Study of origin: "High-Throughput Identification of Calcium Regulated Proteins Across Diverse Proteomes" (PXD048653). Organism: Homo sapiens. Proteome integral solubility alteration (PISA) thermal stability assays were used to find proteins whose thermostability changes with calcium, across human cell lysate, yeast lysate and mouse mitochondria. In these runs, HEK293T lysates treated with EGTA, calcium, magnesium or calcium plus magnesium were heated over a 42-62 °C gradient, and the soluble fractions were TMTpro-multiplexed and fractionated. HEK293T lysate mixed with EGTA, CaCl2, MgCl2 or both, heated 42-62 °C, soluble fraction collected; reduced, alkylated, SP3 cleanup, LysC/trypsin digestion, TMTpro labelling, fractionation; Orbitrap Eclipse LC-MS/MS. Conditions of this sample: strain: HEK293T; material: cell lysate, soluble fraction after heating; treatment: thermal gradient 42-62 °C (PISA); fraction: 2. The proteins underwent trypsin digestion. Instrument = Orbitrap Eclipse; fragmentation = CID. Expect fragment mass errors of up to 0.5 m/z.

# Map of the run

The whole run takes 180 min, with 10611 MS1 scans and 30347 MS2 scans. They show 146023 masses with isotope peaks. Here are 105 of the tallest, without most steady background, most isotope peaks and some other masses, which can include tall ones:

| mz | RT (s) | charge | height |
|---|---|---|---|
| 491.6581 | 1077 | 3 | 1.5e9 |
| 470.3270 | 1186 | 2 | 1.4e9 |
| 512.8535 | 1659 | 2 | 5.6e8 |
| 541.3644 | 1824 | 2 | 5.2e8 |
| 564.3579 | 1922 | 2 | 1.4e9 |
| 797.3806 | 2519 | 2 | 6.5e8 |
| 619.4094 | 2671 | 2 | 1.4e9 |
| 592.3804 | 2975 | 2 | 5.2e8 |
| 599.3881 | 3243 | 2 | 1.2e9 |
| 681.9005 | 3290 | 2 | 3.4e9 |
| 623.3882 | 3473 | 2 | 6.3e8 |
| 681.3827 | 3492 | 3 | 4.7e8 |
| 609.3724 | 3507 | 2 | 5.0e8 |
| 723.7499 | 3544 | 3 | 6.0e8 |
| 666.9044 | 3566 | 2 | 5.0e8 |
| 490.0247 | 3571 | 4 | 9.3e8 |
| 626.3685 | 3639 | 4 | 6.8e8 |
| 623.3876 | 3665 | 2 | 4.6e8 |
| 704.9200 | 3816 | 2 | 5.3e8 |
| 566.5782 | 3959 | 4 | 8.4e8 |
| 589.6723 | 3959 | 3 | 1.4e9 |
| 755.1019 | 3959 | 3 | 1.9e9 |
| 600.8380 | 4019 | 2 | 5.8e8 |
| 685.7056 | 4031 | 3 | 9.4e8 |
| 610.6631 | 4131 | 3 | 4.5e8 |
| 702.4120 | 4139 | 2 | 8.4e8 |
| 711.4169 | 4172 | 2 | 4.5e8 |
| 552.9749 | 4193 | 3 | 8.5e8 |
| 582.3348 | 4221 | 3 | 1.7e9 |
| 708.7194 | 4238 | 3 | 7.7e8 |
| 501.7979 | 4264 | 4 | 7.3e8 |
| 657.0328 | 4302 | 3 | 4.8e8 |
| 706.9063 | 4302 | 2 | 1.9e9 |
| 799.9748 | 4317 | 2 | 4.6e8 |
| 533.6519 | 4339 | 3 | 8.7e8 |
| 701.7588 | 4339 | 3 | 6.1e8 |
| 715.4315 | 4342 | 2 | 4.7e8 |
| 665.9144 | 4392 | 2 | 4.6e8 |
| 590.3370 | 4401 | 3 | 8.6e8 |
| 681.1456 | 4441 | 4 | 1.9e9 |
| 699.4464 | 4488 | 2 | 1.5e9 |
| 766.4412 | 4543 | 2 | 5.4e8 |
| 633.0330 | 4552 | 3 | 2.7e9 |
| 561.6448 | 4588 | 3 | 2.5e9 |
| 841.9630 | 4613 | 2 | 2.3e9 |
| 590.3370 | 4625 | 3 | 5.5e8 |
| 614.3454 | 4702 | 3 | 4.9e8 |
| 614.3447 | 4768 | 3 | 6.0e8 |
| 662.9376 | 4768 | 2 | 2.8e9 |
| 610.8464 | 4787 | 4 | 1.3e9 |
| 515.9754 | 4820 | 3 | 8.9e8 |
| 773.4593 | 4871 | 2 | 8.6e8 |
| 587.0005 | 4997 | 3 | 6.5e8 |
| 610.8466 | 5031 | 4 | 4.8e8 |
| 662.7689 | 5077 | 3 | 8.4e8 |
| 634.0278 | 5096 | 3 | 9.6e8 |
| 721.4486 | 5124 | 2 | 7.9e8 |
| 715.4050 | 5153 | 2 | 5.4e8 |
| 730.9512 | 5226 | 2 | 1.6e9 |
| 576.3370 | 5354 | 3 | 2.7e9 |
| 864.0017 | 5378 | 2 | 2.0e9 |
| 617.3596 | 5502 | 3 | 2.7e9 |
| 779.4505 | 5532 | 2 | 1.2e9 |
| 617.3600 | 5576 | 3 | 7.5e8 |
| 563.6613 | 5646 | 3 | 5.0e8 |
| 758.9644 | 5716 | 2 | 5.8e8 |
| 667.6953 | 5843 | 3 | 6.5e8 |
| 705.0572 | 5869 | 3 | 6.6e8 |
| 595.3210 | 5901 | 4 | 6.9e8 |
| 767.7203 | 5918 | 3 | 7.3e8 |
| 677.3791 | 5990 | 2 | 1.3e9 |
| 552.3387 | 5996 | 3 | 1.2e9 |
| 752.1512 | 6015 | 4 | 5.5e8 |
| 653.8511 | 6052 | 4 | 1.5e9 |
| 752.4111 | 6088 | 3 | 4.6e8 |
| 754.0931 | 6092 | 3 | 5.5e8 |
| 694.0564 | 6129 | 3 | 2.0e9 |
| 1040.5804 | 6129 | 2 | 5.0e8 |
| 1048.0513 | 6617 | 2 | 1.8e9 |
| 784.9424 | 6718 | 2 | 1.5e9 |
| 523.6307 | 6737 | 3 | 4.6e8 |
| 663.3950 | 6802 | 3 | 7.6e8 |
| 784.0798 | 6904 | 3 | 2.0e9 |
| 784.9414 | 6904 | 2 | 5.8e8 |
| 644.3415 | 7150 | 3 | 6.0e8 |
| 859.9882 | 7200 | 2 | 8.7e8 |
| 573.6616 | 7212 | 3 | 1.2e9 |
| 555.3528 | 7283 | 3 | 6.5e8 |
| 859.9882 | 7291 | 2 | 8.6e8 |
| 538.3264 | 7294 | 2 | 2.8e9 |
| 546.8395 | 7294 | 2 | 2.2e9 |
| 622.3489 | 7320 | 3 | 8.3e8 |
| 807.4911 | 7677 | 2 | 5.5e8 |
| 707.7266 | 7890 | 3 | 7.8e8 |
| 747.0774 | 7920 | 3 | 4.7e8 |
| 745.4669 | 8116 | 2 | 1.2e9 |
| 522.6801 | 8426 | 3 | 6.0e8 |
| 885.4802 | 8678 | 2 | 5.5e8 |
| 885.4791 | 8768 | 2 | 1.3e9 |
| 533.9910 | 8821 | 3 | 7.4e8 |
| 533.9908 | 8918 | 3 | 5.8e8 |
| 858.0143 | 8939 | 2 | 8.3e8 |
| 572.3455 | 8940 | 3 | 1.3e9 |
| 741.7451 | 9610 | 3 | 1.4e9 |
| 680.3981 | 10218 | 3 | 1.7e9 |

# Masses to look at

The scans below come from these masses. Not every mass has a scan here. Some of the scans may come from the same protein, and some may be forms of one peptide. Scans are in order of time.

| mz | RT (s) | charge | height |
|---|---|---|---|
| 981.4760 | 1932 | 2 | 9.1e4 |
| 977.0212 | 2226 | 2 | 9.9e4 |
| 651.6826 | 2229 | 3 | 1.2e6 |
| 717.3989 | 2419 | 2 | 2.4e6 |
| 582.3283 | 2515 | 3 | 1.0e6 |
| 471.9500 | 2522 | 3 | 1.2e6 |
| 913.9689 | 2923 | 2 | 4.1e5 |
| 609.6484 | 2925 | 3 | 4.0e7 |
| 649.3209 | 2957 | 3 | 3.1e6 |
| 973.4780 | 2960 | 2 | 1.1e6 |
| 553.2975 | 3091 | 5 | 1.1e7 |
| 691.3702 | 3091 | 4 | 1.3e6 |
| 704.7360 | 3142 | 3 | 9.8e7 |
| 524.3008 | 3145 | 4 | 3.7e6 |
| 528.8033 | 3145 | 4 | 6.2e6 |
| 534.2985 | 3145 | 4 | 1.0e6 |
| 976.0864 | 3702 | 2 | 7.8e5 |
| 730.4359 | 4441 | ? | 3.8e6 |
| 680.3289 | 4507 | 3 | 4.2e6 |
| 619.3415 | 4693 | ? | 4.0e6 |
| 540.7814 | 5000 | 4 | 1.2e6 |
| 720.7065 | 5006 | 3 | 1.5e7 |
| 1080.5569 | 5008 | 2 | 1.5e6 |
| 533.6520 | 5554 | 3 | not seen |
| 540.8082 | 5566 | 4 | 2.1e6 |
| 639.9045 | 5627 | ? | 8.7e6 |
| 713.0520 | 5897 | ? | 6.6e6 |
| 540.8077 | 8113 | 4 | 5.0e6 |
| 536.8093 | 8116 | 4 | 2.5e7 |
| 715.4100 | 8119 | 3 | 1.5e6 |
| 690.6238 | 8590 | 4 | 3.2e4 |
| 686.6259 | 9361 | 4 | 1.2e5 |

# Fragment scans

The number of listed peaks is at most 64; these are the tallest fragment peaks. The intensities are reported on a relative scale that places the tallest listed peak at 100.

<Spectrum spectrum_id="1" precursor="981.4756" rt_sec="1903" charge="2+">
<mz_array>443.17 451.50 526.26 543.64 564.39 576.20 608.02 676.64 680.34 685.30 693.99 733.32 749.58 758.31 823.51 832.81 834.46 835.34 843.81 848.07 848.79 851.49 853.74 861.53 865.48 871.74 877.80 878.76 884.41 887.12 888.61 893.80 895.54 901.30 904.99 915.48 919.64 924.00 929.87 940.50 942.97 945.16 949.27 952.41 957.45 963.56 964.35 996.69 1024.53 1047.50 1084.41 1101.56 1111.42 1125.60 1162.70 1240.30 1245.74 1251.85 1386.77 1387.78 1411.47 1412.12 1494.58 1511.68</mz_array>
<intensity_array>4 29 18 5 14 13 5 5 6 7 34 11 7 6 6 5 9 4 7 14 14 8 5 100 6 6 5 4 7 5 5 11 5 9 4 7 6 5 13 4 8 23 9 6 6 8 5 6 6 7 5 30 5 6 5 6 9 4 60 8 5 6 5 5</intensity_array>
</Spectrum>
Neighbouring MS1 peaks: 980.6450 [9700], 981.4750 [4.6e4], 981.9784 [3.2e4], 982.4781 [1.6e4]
Peaks accounted for: y1 451.50; y2 564.39; b4 576.20; y10(2+) 693.99; y5 861.53; y13(2+) 887.12; b7 915.48; b9-17 1084.41; b9 1101.56; y10 1386.77; y10 13C 1387.78; b13-17 1494.58; b13 1511.68
Likeliest peptide: [Acetyl]-M[Oxidation]EQEPQNGEPAEIK[TMTpro]
Confidence: 0.98

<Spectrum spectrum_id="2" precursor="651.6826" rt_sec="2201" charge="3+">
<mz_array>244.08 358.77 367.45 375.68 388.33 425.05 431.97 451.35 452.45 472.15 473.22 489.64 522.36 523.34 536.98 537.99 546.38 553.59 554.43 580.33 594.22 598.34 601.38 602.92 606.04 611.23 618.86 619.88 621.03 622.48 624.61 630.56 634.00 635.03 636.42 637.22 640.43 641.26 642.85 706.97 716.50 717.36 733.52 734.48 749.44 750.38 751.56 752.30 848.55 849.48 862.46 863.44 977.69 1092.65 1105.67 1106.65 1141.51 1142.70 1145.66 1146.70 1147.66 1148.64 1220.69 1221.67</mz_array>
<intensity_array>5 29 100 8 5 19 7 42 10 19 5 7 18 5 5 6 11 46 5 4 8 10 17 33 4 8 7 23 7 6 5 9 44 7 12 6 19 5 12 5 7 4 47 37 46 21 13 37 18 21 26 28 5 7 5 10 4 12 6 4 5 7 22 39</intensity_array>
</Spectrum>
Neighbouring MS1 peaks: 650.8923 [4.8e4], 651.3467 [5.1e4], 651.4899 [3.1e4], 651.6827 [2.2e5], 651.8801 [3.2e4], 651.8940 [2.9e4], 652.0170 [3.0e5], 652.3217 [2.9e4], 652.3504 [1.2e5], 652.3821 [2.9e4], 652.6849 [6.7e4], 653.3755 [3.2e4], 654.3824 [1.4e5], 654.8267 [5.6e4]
Peaks accounted for: y4(2+) 367.45; y5(2+) 425.05; y1 451.35; y1 13C 452.45; y2 522.36; y2 13C 523.34; y7(2+) 546.38; b7(2+) 553.59; y8(2+) 602.92; y3 636.42; y3 13C 637.22; y4 733.52; b4 749.44; b4 13C 750.38; b11(2+) 752.30; y5 848.55; b5 862.46; y6 977.69; b7 1105.67; b8 1220.69
Likeliest peptide: [TMTpro]-C[Carbamidomethyl]NAVINEDPNAK[TMTpro]
Confidence: 0.99

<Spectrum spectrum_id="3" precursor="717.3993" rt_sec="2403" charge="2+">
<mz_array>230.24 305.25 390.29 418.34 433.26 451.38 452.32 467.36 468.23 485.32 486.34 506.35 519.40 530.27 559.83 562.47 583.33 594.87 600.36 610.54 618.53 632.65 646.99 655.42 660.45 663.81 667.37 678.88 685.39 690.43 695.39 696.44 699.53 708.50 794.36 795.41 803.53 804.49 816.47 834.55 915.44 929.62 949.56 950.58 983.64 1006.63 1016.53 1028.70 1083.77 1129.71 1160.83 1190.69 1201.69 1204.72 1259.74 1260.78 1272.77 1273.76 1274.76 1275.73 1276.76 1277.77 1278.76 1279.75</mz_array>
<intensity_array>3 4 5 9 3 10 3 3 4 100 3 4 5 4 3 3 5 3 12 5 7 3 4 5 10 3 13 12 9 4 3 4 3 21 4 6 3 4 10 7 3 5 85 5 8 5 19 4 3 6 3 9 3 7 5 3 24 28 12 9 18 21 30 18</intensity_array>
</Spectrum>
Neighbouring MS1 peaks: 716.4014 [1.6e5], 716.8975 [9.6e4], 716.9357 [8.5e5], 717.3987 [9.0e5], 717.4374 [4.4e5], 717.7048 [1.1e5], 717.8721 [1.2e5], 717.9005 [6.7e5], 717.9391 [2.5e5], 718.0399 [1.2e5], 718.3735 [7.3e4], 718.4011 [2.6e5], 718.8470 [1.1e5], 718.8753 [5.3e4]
Peaks accounted for: a1 390.29; b1 418.34; y5-18 467.36; y5-17 468.23; y5 485.32; y5 13C 486.34; b2 519.40; y6-17 583.33; y6 600.36; b3 618.53; precursor-18(2+) 708.50; y8 816.47; b5 834.55; y9 915.44; b6 949.56; b6 13C 950.58; b7 1006.63; y10 1016.53; b10 1259.74; b10 13C 1260.78
Likeliest peptide: [TMTpro]-LTVSEDGPGVR
Confidence: 0.99

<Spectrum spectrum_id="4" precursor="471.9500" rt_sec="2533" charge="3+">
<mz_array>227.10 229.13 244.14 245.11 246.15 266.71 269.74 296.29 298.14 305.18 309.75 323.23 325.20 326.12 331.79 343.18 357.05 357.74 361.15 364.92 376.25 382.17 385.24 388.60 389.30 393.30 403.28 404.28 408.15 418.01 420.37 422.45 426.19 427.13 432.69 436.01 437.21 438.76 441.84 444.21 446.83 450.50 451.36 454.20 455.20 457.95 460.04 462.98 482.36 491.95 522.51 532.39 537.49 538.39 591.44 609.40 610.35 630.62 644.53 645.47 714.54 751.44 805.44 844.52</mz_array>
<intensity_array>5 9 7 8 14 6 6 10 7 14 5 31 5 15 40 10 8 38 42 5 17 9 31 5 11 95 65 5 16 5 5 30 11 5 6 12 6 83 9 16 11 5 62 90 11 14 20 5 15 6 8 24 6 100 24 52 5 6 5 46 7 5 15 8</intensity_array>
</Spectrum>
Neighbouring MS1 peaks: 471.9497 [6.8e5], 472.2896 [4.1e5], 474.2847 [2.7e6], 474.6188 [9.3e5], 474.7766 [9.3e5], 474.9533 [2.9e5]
Peaks accounted for: y2(2+) 269.74; a1 or y4-18(2+) 376.25; y4(2+) 385.24; b4(2+) 403.28; b5(2+) 438.76; y5(2+) 441.84; y1 451.36; b6(2+) 482.36; b2 532.39; y2 538.39; y3-18 591.44; y3 609.40; y3 13C 610.35; b3 645.47; y4-18 751.44; b4 805.44
Likeliest peptide: [TMTpro]-VQLC[Carbamidomethyl]ASK[TMTpro]
Confidence: 0.99

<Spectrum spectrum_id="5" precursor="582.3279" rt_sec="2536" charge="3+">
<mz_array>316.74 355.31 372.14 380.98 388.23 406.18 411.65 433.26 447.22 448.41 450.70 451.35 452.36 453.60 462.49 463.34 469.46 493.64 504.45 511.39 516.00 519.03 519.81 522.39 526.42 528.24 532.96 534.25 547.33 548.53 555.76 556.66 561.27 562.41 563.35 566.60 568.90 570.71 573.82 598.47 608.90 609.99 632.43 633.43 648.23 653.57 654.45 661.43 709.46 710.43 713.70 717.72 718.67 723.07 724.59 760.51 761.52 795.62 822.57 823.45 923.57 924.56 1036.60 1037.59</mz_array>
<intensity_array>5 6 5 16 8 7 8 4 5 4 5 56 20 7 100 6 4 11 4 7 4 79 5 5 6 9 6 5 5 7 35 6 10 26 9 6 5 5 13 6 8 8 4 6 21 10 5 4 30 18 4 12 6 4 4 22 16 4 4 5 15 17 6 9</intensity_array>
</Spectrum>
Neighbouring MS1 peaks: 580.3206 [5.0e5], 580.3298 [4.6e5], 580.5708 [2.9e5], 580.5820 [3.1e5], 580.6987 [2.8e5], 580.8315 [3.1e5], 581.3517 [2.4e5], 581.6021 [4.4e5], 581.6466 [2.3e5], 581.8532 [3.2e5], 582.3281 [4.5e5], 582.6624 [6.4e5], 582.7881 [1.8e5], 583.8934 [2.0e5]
Peaks accounted for: b4(2+) 380.98; y4(2+) 411.65; y1 451.35; y1 13C 452.36; b5(2+) 462.49; y5(2+) 493.64; b6(2+) 519.03; b2 561.27; y2-18 562.41; b3 632.43; b8(2+) or y8-18(2+) 648.23; y3 709.46; y3 13C 710.43; b4 760.51; y4 822.57; b5 923.57; b6 1036.60
Likeliest peptide: [TMTpro]-QQAQYLEEK[TMTpro]
Confidence: 0.99

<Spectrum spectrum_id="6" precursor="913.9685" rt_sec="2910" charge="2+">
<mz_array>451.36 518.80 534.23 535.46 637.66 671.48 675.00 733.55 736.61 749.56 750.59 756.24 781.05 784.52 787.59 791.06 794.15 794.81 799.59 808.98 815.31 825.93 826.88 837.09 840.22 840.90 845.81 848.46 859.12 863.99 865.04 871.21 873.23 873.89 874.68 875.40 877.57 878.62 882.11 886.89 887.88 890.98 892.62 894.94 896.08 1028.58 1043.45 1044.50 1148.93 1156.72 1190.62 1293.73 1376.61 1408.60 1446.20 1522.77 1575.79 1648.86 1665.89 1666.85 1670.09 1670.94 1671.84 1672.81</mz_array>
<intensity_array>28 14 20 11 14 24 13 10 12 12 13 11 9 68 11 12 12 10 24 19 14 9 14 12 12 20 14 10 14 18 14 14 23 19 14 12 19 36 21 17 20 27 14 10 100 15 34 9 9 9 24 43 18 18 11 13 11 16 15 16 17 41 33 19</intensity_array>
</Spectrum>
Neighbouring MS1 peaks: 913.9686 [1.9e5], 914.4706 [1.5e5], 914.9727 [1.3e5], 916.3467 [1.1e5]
Peaks accounted for: y1 451.36; b2 534.23; y2 637.66; b3 671.48; y3 784.52; b4 799.59; y5 1028.58; b6 1043.45; b6 13C 1044.50; y6 1156.72; b7 1190.62; y7 1293.73; b8 1376.61; y8 1408.60
Likeliest peptide: [TMTpro]-NDHQEDFWK[TMTpro]
Confidence: 0.99

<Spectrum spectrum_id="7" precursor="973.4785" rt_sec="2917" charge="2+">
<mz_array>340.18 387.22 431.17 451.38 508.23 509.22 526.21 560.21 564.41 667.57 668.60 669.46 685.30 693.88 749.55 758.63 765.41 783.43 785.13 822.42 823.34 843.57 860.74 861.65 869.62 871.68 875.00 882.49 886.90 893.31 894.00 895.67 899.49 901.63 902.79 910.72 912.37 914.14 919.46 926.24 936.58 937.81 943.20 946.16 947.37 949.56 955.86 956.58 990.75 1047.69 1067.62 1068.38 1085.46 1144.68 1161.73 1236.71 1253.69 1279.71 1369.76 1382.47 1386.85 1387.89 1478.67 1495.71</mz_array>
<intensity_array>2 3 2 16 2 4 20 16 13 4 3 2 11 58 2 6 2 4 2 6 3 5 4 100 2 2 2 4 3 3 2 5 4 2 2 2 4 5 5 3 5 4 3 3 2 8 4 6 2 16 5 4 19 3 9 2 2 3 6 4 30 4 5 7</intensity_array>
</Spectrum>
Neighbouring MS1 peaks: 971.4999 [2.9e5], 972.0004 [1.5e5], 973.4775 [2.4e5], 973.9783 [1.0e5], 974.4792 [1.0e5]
Compared with scan 1, this peptide measures about 15.99 Da lighter. Recurring here: that scan's y1, y2, y5, y10 and y10(2+). Shifted by that mass: that scan's b4 to 560.21, b7 to 899.49, b9 to 1085.46, b13 to 1495.71.
Peaks accounted for: b3 431.17; y1 451.38; b4 560.21; y2 564.41; y10(2+) 693.88; y11(2+) 758.63; y5-18 843.57; y5 861.65; b7-17 882.49; b7 899.49; b8 956.58; y6 990.75; y7 1047.69; b9-18 1067.62; b9 1085.46; y8-17 1144.68; y8 1161.73; b11-17 1236.71; b11 1253.69; y10-17 1369.76; y10 1386.85; y10 13C 1387.89; b13-17 1478.67; b13 1495.71
Likeliest peptide: [Acetyl]-MEQEPQNGEPAEIK[TMTpro]
Confidence: 0.99

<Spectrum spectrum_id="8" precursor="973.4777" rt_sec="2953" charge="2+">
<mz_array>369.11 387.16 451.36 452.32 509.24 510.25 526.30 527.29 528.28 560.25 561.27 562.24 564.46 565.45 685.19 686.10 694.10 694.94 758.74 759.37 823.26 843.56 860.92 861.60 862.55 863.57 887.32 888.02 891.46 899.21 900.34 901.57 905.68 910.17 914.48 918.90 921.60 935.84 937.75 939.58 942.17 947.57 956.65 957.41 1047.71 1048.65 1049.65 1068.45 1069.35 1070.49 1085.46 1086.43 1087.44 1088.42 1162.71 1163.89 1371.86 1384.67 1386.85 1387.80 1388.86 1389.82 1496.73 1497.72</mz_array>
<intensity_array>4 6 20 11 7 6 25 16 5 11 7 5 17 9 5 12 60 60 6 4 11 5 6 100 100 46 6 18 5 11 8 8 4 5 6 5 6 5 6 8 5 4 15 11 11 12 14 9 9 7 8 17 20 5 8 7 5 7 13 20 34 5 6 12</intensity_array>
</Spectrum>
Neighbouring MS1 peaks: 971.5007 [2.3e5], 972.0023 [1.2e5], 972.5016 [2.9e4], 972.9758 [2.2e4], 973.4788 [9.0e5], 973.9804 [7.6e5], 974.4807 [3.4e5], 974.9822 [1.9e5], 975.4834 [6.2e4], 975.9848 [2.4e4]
Same precursor as scan 7. The peaks in common include that scan's b4, b9, y1, y2, y5, y7, y10 and y10(2+).
Peaks accounted for: y1 451.36; b4 560.25; y2 564.46; y10(2+) 694.10; y5-18 843.56; y5 861.60; y7 1047.71; b9-17 1068.45; b9 1085.46; y10 1386.85
Likeliest peptide: [Acetyl]-MEQEPQNGEPAEIK[TMTpro]
Confidence: 0.99

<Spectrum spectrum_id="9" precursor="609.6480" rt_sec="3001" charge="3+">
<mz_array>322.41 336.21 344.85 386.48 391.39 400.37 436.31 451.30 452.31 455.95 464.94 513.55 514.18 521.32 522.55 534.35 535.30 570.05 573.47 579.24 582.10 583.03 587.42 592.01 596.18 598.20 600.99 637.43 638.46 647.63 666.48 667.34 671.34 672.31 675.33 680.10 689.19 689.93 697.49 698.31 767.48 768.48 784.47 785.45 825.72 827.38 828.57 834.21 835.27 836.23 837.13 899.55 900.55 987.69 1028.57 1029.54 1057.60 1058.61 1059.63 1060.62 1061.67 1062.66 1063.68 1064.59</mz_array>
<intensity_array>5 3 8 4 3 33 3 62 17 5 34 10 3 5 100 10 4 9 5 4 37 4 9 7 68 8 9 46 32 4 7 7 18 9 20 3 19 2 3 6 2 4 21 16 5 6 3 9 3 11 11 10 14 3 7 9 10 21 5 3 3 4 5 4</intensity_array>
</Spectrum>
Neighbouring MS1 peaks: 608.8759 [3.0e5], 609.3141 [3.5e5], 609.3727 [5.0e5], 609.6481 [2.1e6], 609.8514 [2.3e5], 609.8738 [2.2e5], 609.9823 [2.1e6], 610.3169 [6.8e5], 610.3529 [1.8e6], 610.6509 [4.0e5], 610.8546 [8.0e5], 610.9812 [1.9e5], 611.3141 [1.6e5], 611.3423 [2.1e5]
Same neutral mass as scan 6, in a different charge state, but 2 min later. Shared peaks include scan 6's b2, b3, y1, y2, y3 and y5.
Peaks accounted for: b3(2+) 336.21; b4(2+) 400.37; y1 451.30; y1 13C 452.31; b5(2+) 464.94; b6(2+) 522.55; b2 534.35; b2 13C 535.30; y6-18(2+) 570.05; b7(2+) 596.18; y2 637.43; b3 671.34; b3 13C 672.31; b8(2+) 689.19; y3-17 767.48; y3 784.47; y4 899.55; y5 1028.57
Likeliest peptide: [TMTpro]-NDHQEDFWK[TMTpro]
Confidence: 0.99

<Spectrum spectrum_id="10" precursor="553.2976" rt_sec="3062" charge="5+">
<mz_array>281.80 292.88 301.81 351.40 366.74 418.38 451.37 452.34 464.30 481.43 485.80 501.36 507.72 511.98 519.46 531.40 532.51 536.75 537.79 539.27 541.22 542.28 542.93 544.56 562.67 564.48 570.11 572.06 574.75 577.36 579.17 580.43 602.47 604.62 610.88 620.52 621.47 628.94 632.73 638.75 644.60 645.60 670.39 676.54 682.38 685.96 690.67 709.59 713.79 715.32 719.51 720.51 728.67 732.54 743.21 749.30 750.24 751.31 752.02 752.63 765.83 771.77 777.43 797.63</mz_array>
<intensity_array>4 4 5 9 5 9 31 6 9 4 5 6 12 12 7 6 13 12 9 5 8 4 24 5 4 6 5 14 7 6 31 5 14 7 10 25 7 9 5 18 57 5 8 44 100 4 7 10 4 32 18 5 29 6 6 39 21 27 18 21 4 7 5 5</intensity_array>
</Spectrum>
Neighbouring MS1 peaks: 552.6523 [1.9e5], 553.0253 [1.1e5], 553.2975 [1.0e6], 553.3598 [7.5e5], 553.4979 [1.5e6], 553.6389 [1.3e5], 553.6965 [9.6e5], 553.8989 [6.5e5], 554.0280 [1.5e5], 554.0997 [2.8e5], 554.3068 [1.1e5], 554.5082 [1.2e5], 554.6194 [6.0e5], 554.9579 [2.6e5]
Peaks accounted for: b1 418.38; y1 451.37; y1 13C 452.34; b2-18 501.36; b2 519.46; y2 580.43; b3-18 602.47; y13(3+) 610.88; b3 620.52; b3 13C 621.47; b13(3+) 628.94; y14(3+) 644.60; y15(3+) 682.38; y16(3+) 715.32; b4 719.51; b4 13C 720.51; y4 751.31
Likeliest peptide: [TMTpro]-LTTVLTTHHHWDHAGGNEK[TMTpro]
Confidence: 0.99

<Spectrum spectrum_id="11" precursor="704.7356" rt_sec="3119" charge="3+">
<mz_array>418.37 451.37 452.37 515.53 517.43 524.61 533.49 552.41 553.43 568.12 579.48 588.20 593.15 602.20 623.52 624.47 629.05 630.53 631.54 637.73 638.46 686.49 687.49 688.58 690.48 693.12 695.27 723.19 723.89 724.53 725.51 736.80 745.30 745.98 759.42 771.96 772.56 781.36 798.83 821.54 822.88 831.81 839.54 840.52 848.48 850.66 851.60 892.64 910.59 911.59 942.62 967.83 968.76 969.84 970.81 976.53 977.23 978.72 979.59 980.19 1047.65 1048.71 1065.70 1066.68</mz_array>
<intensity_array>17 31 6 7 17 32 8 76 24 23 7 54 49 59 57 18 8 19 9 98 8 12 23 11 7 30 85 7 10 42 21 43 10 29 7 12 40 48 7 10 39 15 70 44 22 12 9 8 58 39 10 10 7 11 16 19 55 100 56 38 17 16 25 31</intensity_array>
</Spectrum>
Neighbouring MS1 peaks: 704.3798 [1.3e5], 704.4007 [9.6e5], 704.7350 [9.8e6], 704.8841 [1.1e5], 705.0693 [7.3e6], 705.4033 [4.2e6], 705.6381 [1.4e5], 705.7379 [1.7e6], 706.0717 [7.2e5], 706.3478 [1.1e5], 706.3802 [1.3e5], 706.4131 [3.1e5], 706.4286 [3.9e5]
Peaks accounted for: b1 418.37; y1 451.37; y1 13C 452.37; y7-18(2+) 515.53; b2 517.43; y7(2+) or b7-18(2+) 524.61; b7(2+) 533.49; y2 552.41; y2 13C 553.43; y8(2+) 568.12; b8(2+) 602.20; y3 623.52; y3 13C 624.47; b3 630.53; b3 13C 631.54; b9(2+) 637.73; b4 687.49; b4 13C 688.58; b10(2+) 695.27; y4 724.53; y4 13C 725.51; b12-18(2+) 771.96; b12(2+) 781.36; y12(2+) 798.83; y5-18 821.54; b13(2+) 831.81; y5 839.54; y5 13C 840.52; b5 850.66; y6 910.59; y6 13C 911.59; b6 978.72; b6 13C 979.59; y7 1047.65; b7 1065.70
Likeliest peptide: [TMTpro]-IVIGYQSHADTATK[TMTpro]
Confidence: 0.99

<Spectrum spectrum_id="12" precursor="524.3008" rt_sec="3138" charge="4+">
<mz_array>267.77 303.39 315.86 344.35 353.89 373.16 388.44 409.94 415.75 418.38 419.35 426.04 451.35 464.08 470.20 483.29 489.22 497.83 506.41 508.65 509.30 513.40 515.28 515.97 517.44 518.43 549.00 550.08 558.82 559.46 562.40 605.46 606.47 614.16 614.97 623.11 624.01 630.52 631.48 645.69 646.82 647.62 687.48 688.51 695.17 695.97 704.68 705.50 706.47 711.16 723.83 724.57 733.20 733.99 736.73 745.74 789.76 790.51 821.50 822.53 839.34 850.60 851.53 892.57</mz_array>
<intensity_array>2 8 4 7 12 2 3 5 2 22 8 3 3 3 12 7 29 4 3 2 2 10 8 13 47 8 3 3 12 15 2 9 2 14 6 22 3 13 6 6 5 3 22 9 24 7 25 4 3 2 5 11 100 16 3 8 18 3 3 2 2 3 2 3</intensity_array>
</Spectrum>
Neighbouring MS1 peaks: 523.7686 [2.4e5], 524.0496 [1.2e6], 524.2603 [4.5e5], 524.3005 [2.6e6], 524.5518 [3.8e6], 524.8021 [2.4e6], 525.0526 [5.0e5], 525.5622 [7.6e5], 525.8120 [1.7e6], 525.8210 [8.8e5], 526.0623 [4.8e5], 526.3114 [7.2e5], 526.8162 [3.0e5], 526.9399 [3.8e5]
Compared with scan 11, the neutral mass is about 18.01 Da lighter. The peaks in common include that scan's b1, b2, b3, b4, b5, b10(2+) and y1. Moved by the same mass, divided by the ion's charge: scan 11's y3 to 605.46, y5 to 821.50, y6 to 892.57, y8(2+) to 558.82, y12(2+) to 789.76.
Peaks accounted for: y3(2+) 303.39; y4(2+) 353.89; b1 418.38; b1 13C 419.35; y1 451.35; y10(3+) 470.20; y11(3+) 489.22; y7(2+) 515.28; b2 517.44; b2 13C 518.43; y8(2+) 558.82; y3 605.46; y3 13C 606.47; y9(2+) 623.11; b3 630.52; b3 13C 631.48; b4 687.48; b10(2+) 695.17; y10(2+) 704.68; y11(2+) 733.20; b11(2+) 745.74; y12(2+) 789.76; y5 821.50; b5 850.60; b5 13C 851.53; y6 892.57
Likeliest peptide: [TMTpro]-IVIGYQSHADTAT[Dehydrated]K[TMTpro]
Confidence: 0.80
Competing matches: [TMTpro]-IVIGYQSHADT[Dehydrated]ATK[TMTpro] (prob. 0.05)
The peaks do not settle the modification site.

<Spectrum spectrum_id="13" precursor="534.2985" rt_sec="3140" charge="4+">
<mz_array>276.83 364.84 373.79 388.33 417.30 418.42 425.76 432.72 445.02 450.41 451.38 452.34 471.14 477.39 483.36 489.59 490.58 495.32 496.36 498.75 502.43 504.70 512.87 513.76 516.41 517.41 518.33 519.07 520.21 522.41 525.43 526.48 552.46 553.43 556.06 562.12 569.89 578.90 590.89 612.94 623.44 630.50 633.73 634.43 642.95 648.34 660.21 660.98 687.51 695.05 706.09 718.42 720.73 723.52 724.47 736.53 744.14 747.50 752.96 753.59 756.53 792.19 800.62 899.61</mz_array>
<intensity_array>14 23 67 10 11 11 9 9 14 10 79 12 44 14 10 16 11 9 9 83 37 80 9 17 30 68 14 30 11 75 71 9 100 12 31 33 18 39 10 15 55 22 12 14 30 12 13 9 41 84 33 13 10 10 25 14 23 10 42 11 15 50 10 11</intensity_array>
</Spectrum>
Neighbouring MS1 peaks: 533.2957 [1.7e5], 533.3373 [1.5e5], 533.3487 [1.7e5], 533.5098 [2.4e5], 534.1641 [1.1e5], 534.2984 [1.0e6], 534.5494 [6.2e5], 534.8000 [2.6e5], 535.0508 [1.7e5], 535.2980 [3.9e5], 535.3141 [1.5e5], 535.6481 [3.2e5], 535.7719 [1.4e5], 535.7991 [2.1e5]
Against scan 11, this peptide measures about 21.98 Da heavier. The peaks in common include scan 11's b2, b3, b4, y1, y2, y3 and y4. Moved by the same mass, divided by the ion's charge: scan 11's b10(2+) to 706.09, b12(2+) to 792.19, y8(2+) to 578.90.
Peaks accounted for: y2(2+) 276.83; y1 451.38; y1 13C 452.34; y11(3+) 502.43; b2 517.41; b2 13C 518.33; y2 552.46; y2 13C 553.43; y8(2+) 578.90; y3 623.44; b3 630.50; y9(2+) 642.95; b4 687.51; b10(2+) 706.09; y4 724.47; y11(2+) 752.96; b11(2+) 756.53; b12(2+) 792.19
Likeliest peptide: [TMTpro]-IVIGYQSHADTATK[TMTpro] with a sodium ion in place of a proton (+21.982 Da) (unlocalised)
Confidence: 0.90

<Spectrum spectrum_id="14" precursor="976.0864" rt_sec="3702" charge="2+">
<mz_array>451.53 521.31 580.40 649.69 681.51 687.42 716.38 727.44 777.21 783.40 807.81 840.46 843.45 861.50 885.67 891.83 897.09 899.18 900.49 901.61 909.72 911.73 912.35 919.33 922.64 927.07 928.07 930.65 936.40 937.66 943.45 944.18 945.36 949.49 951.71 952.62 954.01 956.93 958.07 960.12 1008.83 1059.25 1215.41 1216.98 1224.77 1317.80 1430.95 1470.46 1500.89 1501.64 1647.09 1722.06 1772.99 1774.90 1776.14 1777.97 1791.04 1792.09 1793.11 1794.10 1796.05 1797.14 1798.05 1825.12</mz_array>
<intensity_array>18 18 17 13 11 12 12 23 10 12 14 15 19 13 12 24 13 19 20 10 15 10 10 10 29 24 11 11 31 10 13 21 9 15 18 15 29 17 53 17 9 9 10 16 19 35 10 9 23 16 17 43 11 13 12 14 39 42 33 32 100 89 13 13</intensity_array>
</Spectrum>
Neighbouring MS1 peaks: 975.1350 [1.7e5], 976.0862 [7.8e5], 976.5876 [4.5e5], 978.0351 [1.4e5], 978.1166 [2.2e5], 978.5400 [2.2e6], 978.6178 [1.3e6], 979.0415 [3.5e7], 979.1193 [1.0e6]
Peaks accounted for: b2 521.31; y2 580.40; y3 727.44; b6 1224.77; y6 1317.80; y7 1430.95; b8 1500.89
Likeliest peptide: [TMTpro]-SELTGK[TMTpro]FEK[TMTpro]
Confidence: 0.90

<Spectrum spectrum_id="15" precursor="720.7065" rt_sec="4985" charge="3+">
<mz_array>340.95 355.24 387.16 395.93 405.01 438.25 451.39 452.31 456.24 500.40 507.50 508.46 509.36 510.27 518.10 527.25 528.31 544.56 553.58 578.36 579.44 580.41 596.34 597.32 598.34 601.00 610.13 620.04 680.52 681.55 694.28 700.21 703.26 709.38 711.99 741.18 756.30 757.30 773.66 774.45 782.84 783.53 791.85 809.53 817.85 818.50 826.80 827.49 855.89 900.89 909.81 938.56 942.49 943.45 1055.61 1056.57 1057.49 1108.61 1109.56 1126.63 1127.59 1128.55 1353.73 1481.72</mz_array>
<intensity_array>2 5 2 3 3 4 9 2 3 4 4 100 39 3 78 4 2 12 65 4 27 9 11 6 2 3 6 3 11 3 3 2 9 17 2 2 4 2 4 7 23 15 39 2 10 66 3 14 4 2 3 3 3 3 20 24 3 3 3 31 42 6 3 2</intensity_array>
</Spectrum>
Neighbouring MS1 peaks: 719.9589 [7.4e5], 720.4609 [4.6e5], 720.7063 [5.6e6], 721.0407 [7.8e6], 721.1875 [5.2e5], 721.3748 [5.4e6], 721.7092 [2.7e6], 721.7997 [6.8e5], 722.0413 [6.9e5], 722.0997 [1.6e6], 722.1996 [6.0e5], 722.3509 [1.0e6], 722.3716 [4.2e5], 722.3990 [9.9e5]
Peaks accounted for: y4(2+) 340.95; y5(2+) 405.01; y1 451.39; y1 13C 452.31; y2 508.46; y2 13C 509.36; y7(2+) 518.10; y8-18(2+) 544.56; y8(2+) 553.58; b7-18 578.36; y3 579.44; y3 13C 580.41; b7 596.34; b7 13C 597.32; y9-18(2+) 601.00; y9(2+) 610.13; y4 680.52; y4 13C 681.55; y10(2+) 703.26; b8 756.30; b8 13C 757.30; y11(2+) or b15-18(2+) 782.84; b15(2+) 791.85; b16-18(2+) 817.85; y14(2+) 909.81; b9 942.49; b10 1055.61; b11-18 1108.61; b11 1126.63
Likeliest peptide: VGEGPGVC[Carbamidomethyl]WLAPEQTAGK[TMTpro]
Confidence: 0.99

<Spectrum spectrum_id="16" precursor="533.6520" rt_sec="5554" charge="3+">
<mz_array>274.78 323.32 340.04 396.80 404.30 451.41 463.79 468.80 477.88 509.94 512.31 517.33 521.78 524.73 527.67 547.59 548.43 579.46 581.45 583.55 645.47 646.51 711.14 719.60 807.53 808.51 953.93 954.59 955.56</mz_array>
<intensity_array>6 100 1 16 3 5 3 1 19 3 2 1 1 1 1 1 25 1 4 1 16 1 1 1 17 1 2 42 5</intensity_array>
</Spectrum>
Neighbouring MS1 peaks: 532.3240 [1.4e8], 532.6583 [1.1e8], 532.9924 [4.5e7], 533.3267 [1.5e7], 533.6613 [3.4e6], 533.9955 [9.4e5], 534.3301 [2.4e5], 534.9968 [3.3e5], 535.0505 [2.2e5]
Peaks accounted for: y2(2+) 274.78; y3(2+) 323.32; y4(2+) 396.80; b4(2+) 404.30; y1 451.41; b5(2+) 477.88; y6(2+) 509.94; y2 548.43; b2 581.45; y3 645.47; y3 13C 646.51; b4 807.53; b4 13C 808.51; b5 954.59; b5 13C 955.56
Likeliest peptide: [TMTpro]-LYPEFPPK[TMTpro]
Confidence: 0.99

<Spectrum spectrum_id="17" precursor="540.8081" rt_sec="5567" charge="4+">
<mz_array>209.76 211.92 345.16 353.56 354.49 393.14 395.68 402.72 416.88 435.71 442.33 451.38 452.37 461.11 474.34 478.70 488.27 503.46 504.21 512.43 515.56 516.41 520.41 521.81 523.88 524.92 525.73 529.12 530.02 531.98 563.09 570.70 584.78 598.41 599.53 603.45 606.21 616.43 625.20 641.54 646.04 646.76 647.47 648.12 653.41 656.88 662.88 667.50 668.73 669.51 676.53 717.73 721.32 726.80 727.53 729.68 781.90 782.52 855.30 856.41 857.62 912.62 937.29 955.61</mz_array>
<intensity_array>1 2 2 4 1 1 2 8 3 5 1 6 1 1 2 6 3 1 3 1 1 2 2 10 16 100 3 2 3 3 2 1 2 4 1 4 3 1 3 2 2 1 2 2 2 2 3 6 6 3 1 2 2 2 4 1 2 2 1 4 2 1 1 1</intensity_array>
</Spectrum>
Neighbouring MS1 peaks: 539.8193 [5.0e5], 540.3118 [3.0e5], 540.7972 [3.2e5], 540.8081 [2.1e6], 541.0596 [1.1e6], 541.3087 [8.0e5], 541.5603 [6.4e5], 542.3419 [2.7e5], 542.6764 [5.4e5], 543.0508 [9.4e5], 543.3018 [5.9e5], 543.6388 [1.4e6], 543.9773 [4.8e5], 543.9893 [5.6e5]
Peaks accounted for: y3 345.16; y13-18(3+) 523.88; y5 603.45
Likeliest peptide: [TMTpro]-RLEEM[Oxidation]LRPLVEEGLR
Confidence: 0.75

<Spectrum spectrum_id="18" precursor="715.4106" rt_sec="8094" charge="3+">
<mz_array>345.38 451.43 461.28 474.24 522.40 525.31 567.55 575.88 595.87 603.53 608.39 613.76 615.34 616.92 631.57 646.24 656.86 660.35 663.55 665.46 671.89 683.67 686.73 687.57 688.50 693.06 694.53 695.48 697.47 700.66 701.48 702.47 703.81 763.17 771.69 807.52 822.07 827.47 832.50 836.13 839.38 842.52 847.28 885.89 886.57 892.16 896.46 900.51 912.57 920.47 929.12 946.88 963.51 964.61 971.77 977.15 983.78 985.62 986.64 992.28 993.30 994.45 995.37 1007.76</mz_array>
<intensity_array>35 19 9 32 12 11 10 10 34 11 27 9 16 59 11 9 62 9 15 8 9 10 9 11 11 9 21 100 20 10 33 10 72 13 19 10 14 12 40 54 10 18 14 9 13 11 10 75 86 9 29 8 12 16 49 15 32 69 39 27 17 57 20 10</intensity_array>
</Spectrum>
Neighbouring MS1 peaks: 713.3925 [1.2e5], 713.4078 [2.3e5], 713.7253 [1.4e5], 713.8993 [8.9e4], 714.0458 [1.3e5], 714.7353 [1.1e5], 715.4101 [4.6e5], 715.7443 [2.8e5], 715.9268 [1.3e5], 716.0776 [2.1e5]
Peaks accounted for: y3 345.38; b1 461.28; y4 474.24; y5 603.53; b7(2+) 616.92; y11(2+) 656.86; b8(2+) 665.46; b10(2+) 771.69; b4 832.50; b11(2+) 836.13; y14(2+) 842.52; b12(2+) 900.51; y8 912.57; b13(2+) 929.12; b5 963.51; b14(2+) 985.62
Likeliest peptide: [TMTpro]-RLEEMLRPLVEEGLR
Confidence: 0.99

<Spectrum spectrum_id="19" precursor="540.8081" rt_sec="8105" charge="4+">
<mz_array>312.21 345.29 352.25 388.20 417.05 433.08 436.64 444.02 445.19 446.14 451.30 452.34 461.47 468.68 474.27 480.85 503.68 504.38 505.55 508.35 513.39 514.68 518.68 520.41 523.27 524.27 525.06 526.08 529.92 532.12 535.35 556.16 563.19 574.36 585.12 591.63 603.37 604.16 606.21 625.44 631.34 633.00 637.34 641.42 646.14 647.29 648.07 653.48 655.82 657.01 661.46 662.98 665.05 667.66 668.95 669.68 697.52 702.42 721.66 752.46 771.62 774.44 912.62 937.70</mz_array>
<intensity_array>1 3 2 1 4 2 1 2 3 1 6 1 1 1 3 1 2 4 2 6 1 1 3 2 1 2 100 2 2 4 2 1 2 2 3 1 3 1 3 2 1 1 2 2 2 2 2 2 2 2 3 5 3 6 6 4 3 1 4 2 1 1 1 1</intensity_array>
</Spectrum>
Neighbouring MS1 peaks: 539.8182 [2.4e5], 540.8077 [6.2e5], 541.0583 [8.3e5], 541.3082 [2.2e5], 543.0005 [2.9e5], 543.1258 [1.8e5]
Relative to scan 18, the neutral mass is about 15.99 Da heavier. Recurring here: that scan's y3, y4 and y5.
Peaks accounted for: y3 345.29; y4 474.27; y5 603.37
Likeliest peptide: [TMTpro]-RLEEM[Oxidation]LRPLVEEGLR
Confidence: 0.99

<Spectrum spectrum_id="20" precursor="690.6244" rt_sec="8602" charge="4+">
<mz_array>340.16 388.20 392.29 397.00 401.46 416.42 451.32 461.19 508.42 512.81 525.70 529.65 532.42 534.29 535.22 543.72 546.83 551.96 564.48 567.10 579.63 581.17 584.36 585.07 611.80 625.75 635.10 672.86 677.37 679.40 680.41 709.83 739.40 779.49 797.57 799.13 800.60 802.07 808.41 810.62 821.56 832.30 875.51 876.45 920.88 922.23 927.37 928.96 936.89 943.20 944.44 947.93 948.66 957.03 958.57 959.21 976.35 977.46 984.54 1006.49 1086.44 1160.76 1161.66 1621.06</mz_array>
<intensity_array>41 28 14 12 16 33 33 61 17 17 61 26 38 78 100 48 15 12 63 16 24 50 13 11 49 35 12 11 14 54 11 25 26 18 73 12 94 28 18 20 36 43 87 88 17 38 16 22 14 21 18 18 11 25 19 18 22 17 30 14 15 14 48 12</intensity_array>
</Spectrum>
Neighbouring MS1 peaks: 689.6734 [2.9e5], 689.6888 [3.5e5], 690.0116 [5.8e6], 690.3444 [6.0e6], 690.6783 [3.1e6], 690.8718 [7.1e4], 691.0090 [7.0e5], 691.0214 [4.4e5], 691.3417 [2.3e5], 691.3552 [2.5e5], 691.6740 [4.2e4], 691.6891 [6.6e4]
Peaks accounted for: y9(2+) 532.42; a3 534.29; y10(2+) 581.17; b4 677.37; b9(2+) 800.60; b5 808.41; y7 875.51; b12(2+) 943.20; y8 1006.49; y10 1160.76
Likeliest peptide: [TMTpro]-EGADMLM[Oxidation]VK[TMTpro]PGMPYLDIVR
Confidence: 0.90

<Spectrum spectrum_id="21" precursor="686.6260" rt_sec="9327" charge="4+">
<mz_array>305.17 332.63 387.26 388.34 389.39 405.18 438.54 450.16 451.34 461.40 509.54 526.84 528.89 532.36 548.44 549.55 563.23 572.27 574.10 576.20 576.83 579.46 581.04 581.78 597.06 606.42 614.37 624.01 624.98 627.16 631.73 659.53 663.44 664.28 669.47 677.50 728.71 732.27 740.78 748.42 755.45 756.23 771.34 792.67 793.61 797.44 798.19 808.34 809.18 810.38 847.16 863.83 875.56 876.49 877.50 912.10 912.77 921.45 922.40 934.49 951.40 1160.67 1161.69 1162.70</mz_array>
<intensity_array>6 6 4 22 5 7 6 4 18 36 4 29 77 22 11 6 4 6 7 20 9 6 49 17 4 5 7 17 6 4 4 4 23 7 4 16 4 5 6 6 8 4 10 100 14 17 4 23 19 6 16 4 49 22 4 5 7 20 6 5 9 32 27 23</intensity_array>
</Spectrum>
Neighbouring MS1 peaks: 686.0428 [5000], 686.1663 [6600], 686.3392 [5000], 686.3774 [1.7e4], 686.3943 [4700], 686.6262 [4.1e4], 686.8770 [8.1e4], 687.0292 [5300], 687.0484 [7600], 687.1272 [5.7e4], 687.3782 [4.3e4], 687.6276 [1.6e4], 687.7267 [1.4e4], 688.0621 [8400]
Compared with scan 20, this peptide measures about 15.99 Da lighter. Recurring here: scan 20's b4, b5, y7, y9(2+), y10 and y10(2+). Shifted by that mass, divided by the ion's charge: that scan's b9(2+) to 792.67.
Peaks accounted for: y3 387.26; b6(2+) 461.40; b7(2+) 526.84; y9(2+) 532.36; y10(2+) 581.04; b4 677.50; b9(2+) 792.67; y11(2+) 797.44; b5 808.34; y7 875.56; y7 13C 876.49; y13(2+) 912.10; b6 921.45; b6 13C 922.40; y10 1160.67; y10 13C 1161.69
Likeliest peptide: [TMTpro]-EGADMLMVK[TMTpro]PGMPYLDIVR
Confidence: 0.99

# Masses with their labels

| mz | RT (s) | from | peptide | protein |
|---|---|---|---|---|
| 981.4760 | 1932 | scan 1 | [Acetyl]-M[Oxidation]EQEPQNGEPAEIK[TMTpro] | SPART |
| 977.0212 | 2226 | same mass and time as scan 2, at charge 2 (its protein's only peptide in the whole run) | [TMTpro]-C[Carbamidomethyl]NAVINEDPNAK[TMTpro] | KIF1B (rests on one peptide) |
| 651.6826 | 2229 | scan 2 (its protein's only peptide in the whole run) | [TMTpro]-C[Carbamidomethyl]NAVINEDPNAK[TMTpro] | KIF1B (rests on one peptide) |
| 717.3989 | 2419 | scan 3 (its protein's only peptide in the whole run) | [TMTpro]-LTVSEDGPGVR | SLC7A6OS (rests on one peptide) |
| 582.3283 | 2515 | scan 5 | [TMTpro]-QQAQYLEEK[TMTpro] | AKAP13 |
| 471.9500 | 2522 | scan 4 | [TMTpro]-VQLC[Carbamidomethyl]ASK[TMTpro] | AKAP13 |
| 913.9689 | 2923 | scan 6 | [TMTpro]-NDHQEDFWK[TMTpro] | RNPEP |
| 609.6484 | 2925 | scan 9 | [TMTpro]-NDHQEDFWK[TMTpro] | RNPEP |
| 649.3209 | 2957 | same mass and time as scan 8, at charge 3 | [Acetyl]-MEQEPQNGEPAEIK[TMTpro] | SPART |
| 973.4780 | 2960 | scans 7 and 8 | [Acetyl]-MEQEPQNGEPAEIK[TMTpro] | SPART |
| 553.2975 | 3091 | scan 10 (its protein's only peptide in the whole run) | [TMTpro]-LTTVLTTHHHWDHAGGNEK[TMTpro] | HAGH (rests on one peptide) |
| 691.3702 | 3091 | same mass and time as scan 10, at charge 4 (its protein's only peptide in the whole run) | [TMTpro]-LTTVLTTHHHWDHAGGNEK[TMTpro] | HAGH (rests on one peptide) |
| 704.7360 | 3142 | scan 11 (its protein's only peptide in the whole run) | [TMTpro]-IVIGYQSHADTATK[TMTpro] | EIF4E (rests on one peptide) |
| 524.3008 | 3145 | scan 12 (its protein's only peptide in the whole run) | [TMTpro]-IVIGYQSHADTAT[Dehydrated]K[TMTpro] (site uncertain) | EIF4E (rests on one peptide) |
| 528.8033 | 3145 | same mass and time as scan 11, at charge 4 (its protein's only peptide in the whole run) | [TMTpro]-IVIGYQSHADTATK[TMTpro] | EIF4E (rests on one peptide) |
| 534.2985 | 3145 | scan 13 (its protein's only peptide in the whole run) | [TMTpro]-IVIGYQSHADTATK[TMTpro] with a sodium ion in place of a proton (+21.982 Da) (unlocalised) | EIF4E (rests on one peptide) |
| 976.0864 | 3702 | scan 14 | [TMTpro]-SELTGK[TMTpro]FEK[TMTpro] | ANXA5 |
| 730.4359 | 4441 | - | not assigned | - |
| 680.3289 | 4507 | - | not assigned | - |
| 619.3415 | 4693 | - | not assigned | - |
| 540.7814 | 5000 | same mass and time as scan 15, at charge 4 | VGEGPGVC[Carbamidomethyl]WLAPEQTAGK[TMTpro] | RNPEP |
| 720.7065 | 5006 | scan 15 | VGEGPGVC[Carbamidomethyl]WLAPEQTAGK[TMTpro] | RNPEP |
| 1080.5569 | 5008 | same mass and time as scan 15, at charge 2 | VGEGPGVC[Carbamidomethyl]WLAPEQTAGK[TMTpro] | RNPEP |
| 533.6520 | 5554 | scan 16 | [TMTpro]-LYPEFPPK[TMTpro] | SPART |
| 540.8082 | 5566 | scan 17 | [TMTpro]-RLEEM[Oxidation]LRPLVEEGLR (uncertain) | ALAD, if the peptide is right |
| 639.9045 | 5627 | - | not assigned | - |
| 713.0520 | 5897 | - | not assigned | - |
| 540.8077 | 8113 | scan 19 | [TMTpro]-RLEEM[Oxidation]LRPLVEEGLR | ALAD |
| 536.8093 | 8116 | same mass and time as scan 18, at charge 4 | [TMTpro]-RLEEMLRPLVEEGLR | ALAD |
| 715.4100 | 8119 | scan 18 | [TMTpro]-RLEEMLRPLVEEGLR | ALAD |
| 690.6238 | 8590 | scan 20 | [TMTpro]-EGADMLM[Oxidation]VK[TMTpro]PGMPYLDIVR | ALAD |
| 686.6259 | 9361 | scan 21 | [TMTpro]-EGADMLMVK[TMTpro]PGMPYLDIVR | ALAD |

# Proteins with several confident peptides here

- Scans 1, 7, 8 and 16: 2 peptides of Spartin (SPART, Q8N0X7). These scans cover residues 1-14 and 113-120 of its 666 residues.
- Scans 4 and 5: 2 peptides of A-kinase anchor protein 13 (AKAP13, Q12802). These scans cover residues 70-76 and 2590-2598 of its 2813 residues.
- Scans 6, 9 and 15: 2 peptides of Aminopeptidase B (RNPEP, Q9H4A4). These scans cover residues 144-161 and 582-590 of its 650 residues.
- Scans 18, 19, 20 and 21: 2 peptides of Delta-aminolevulinic acid dehydratase (ALAD, P13716). These scans cover residues 60-74 and 244-262 of its 330 residues. Scan 17 may belong here too.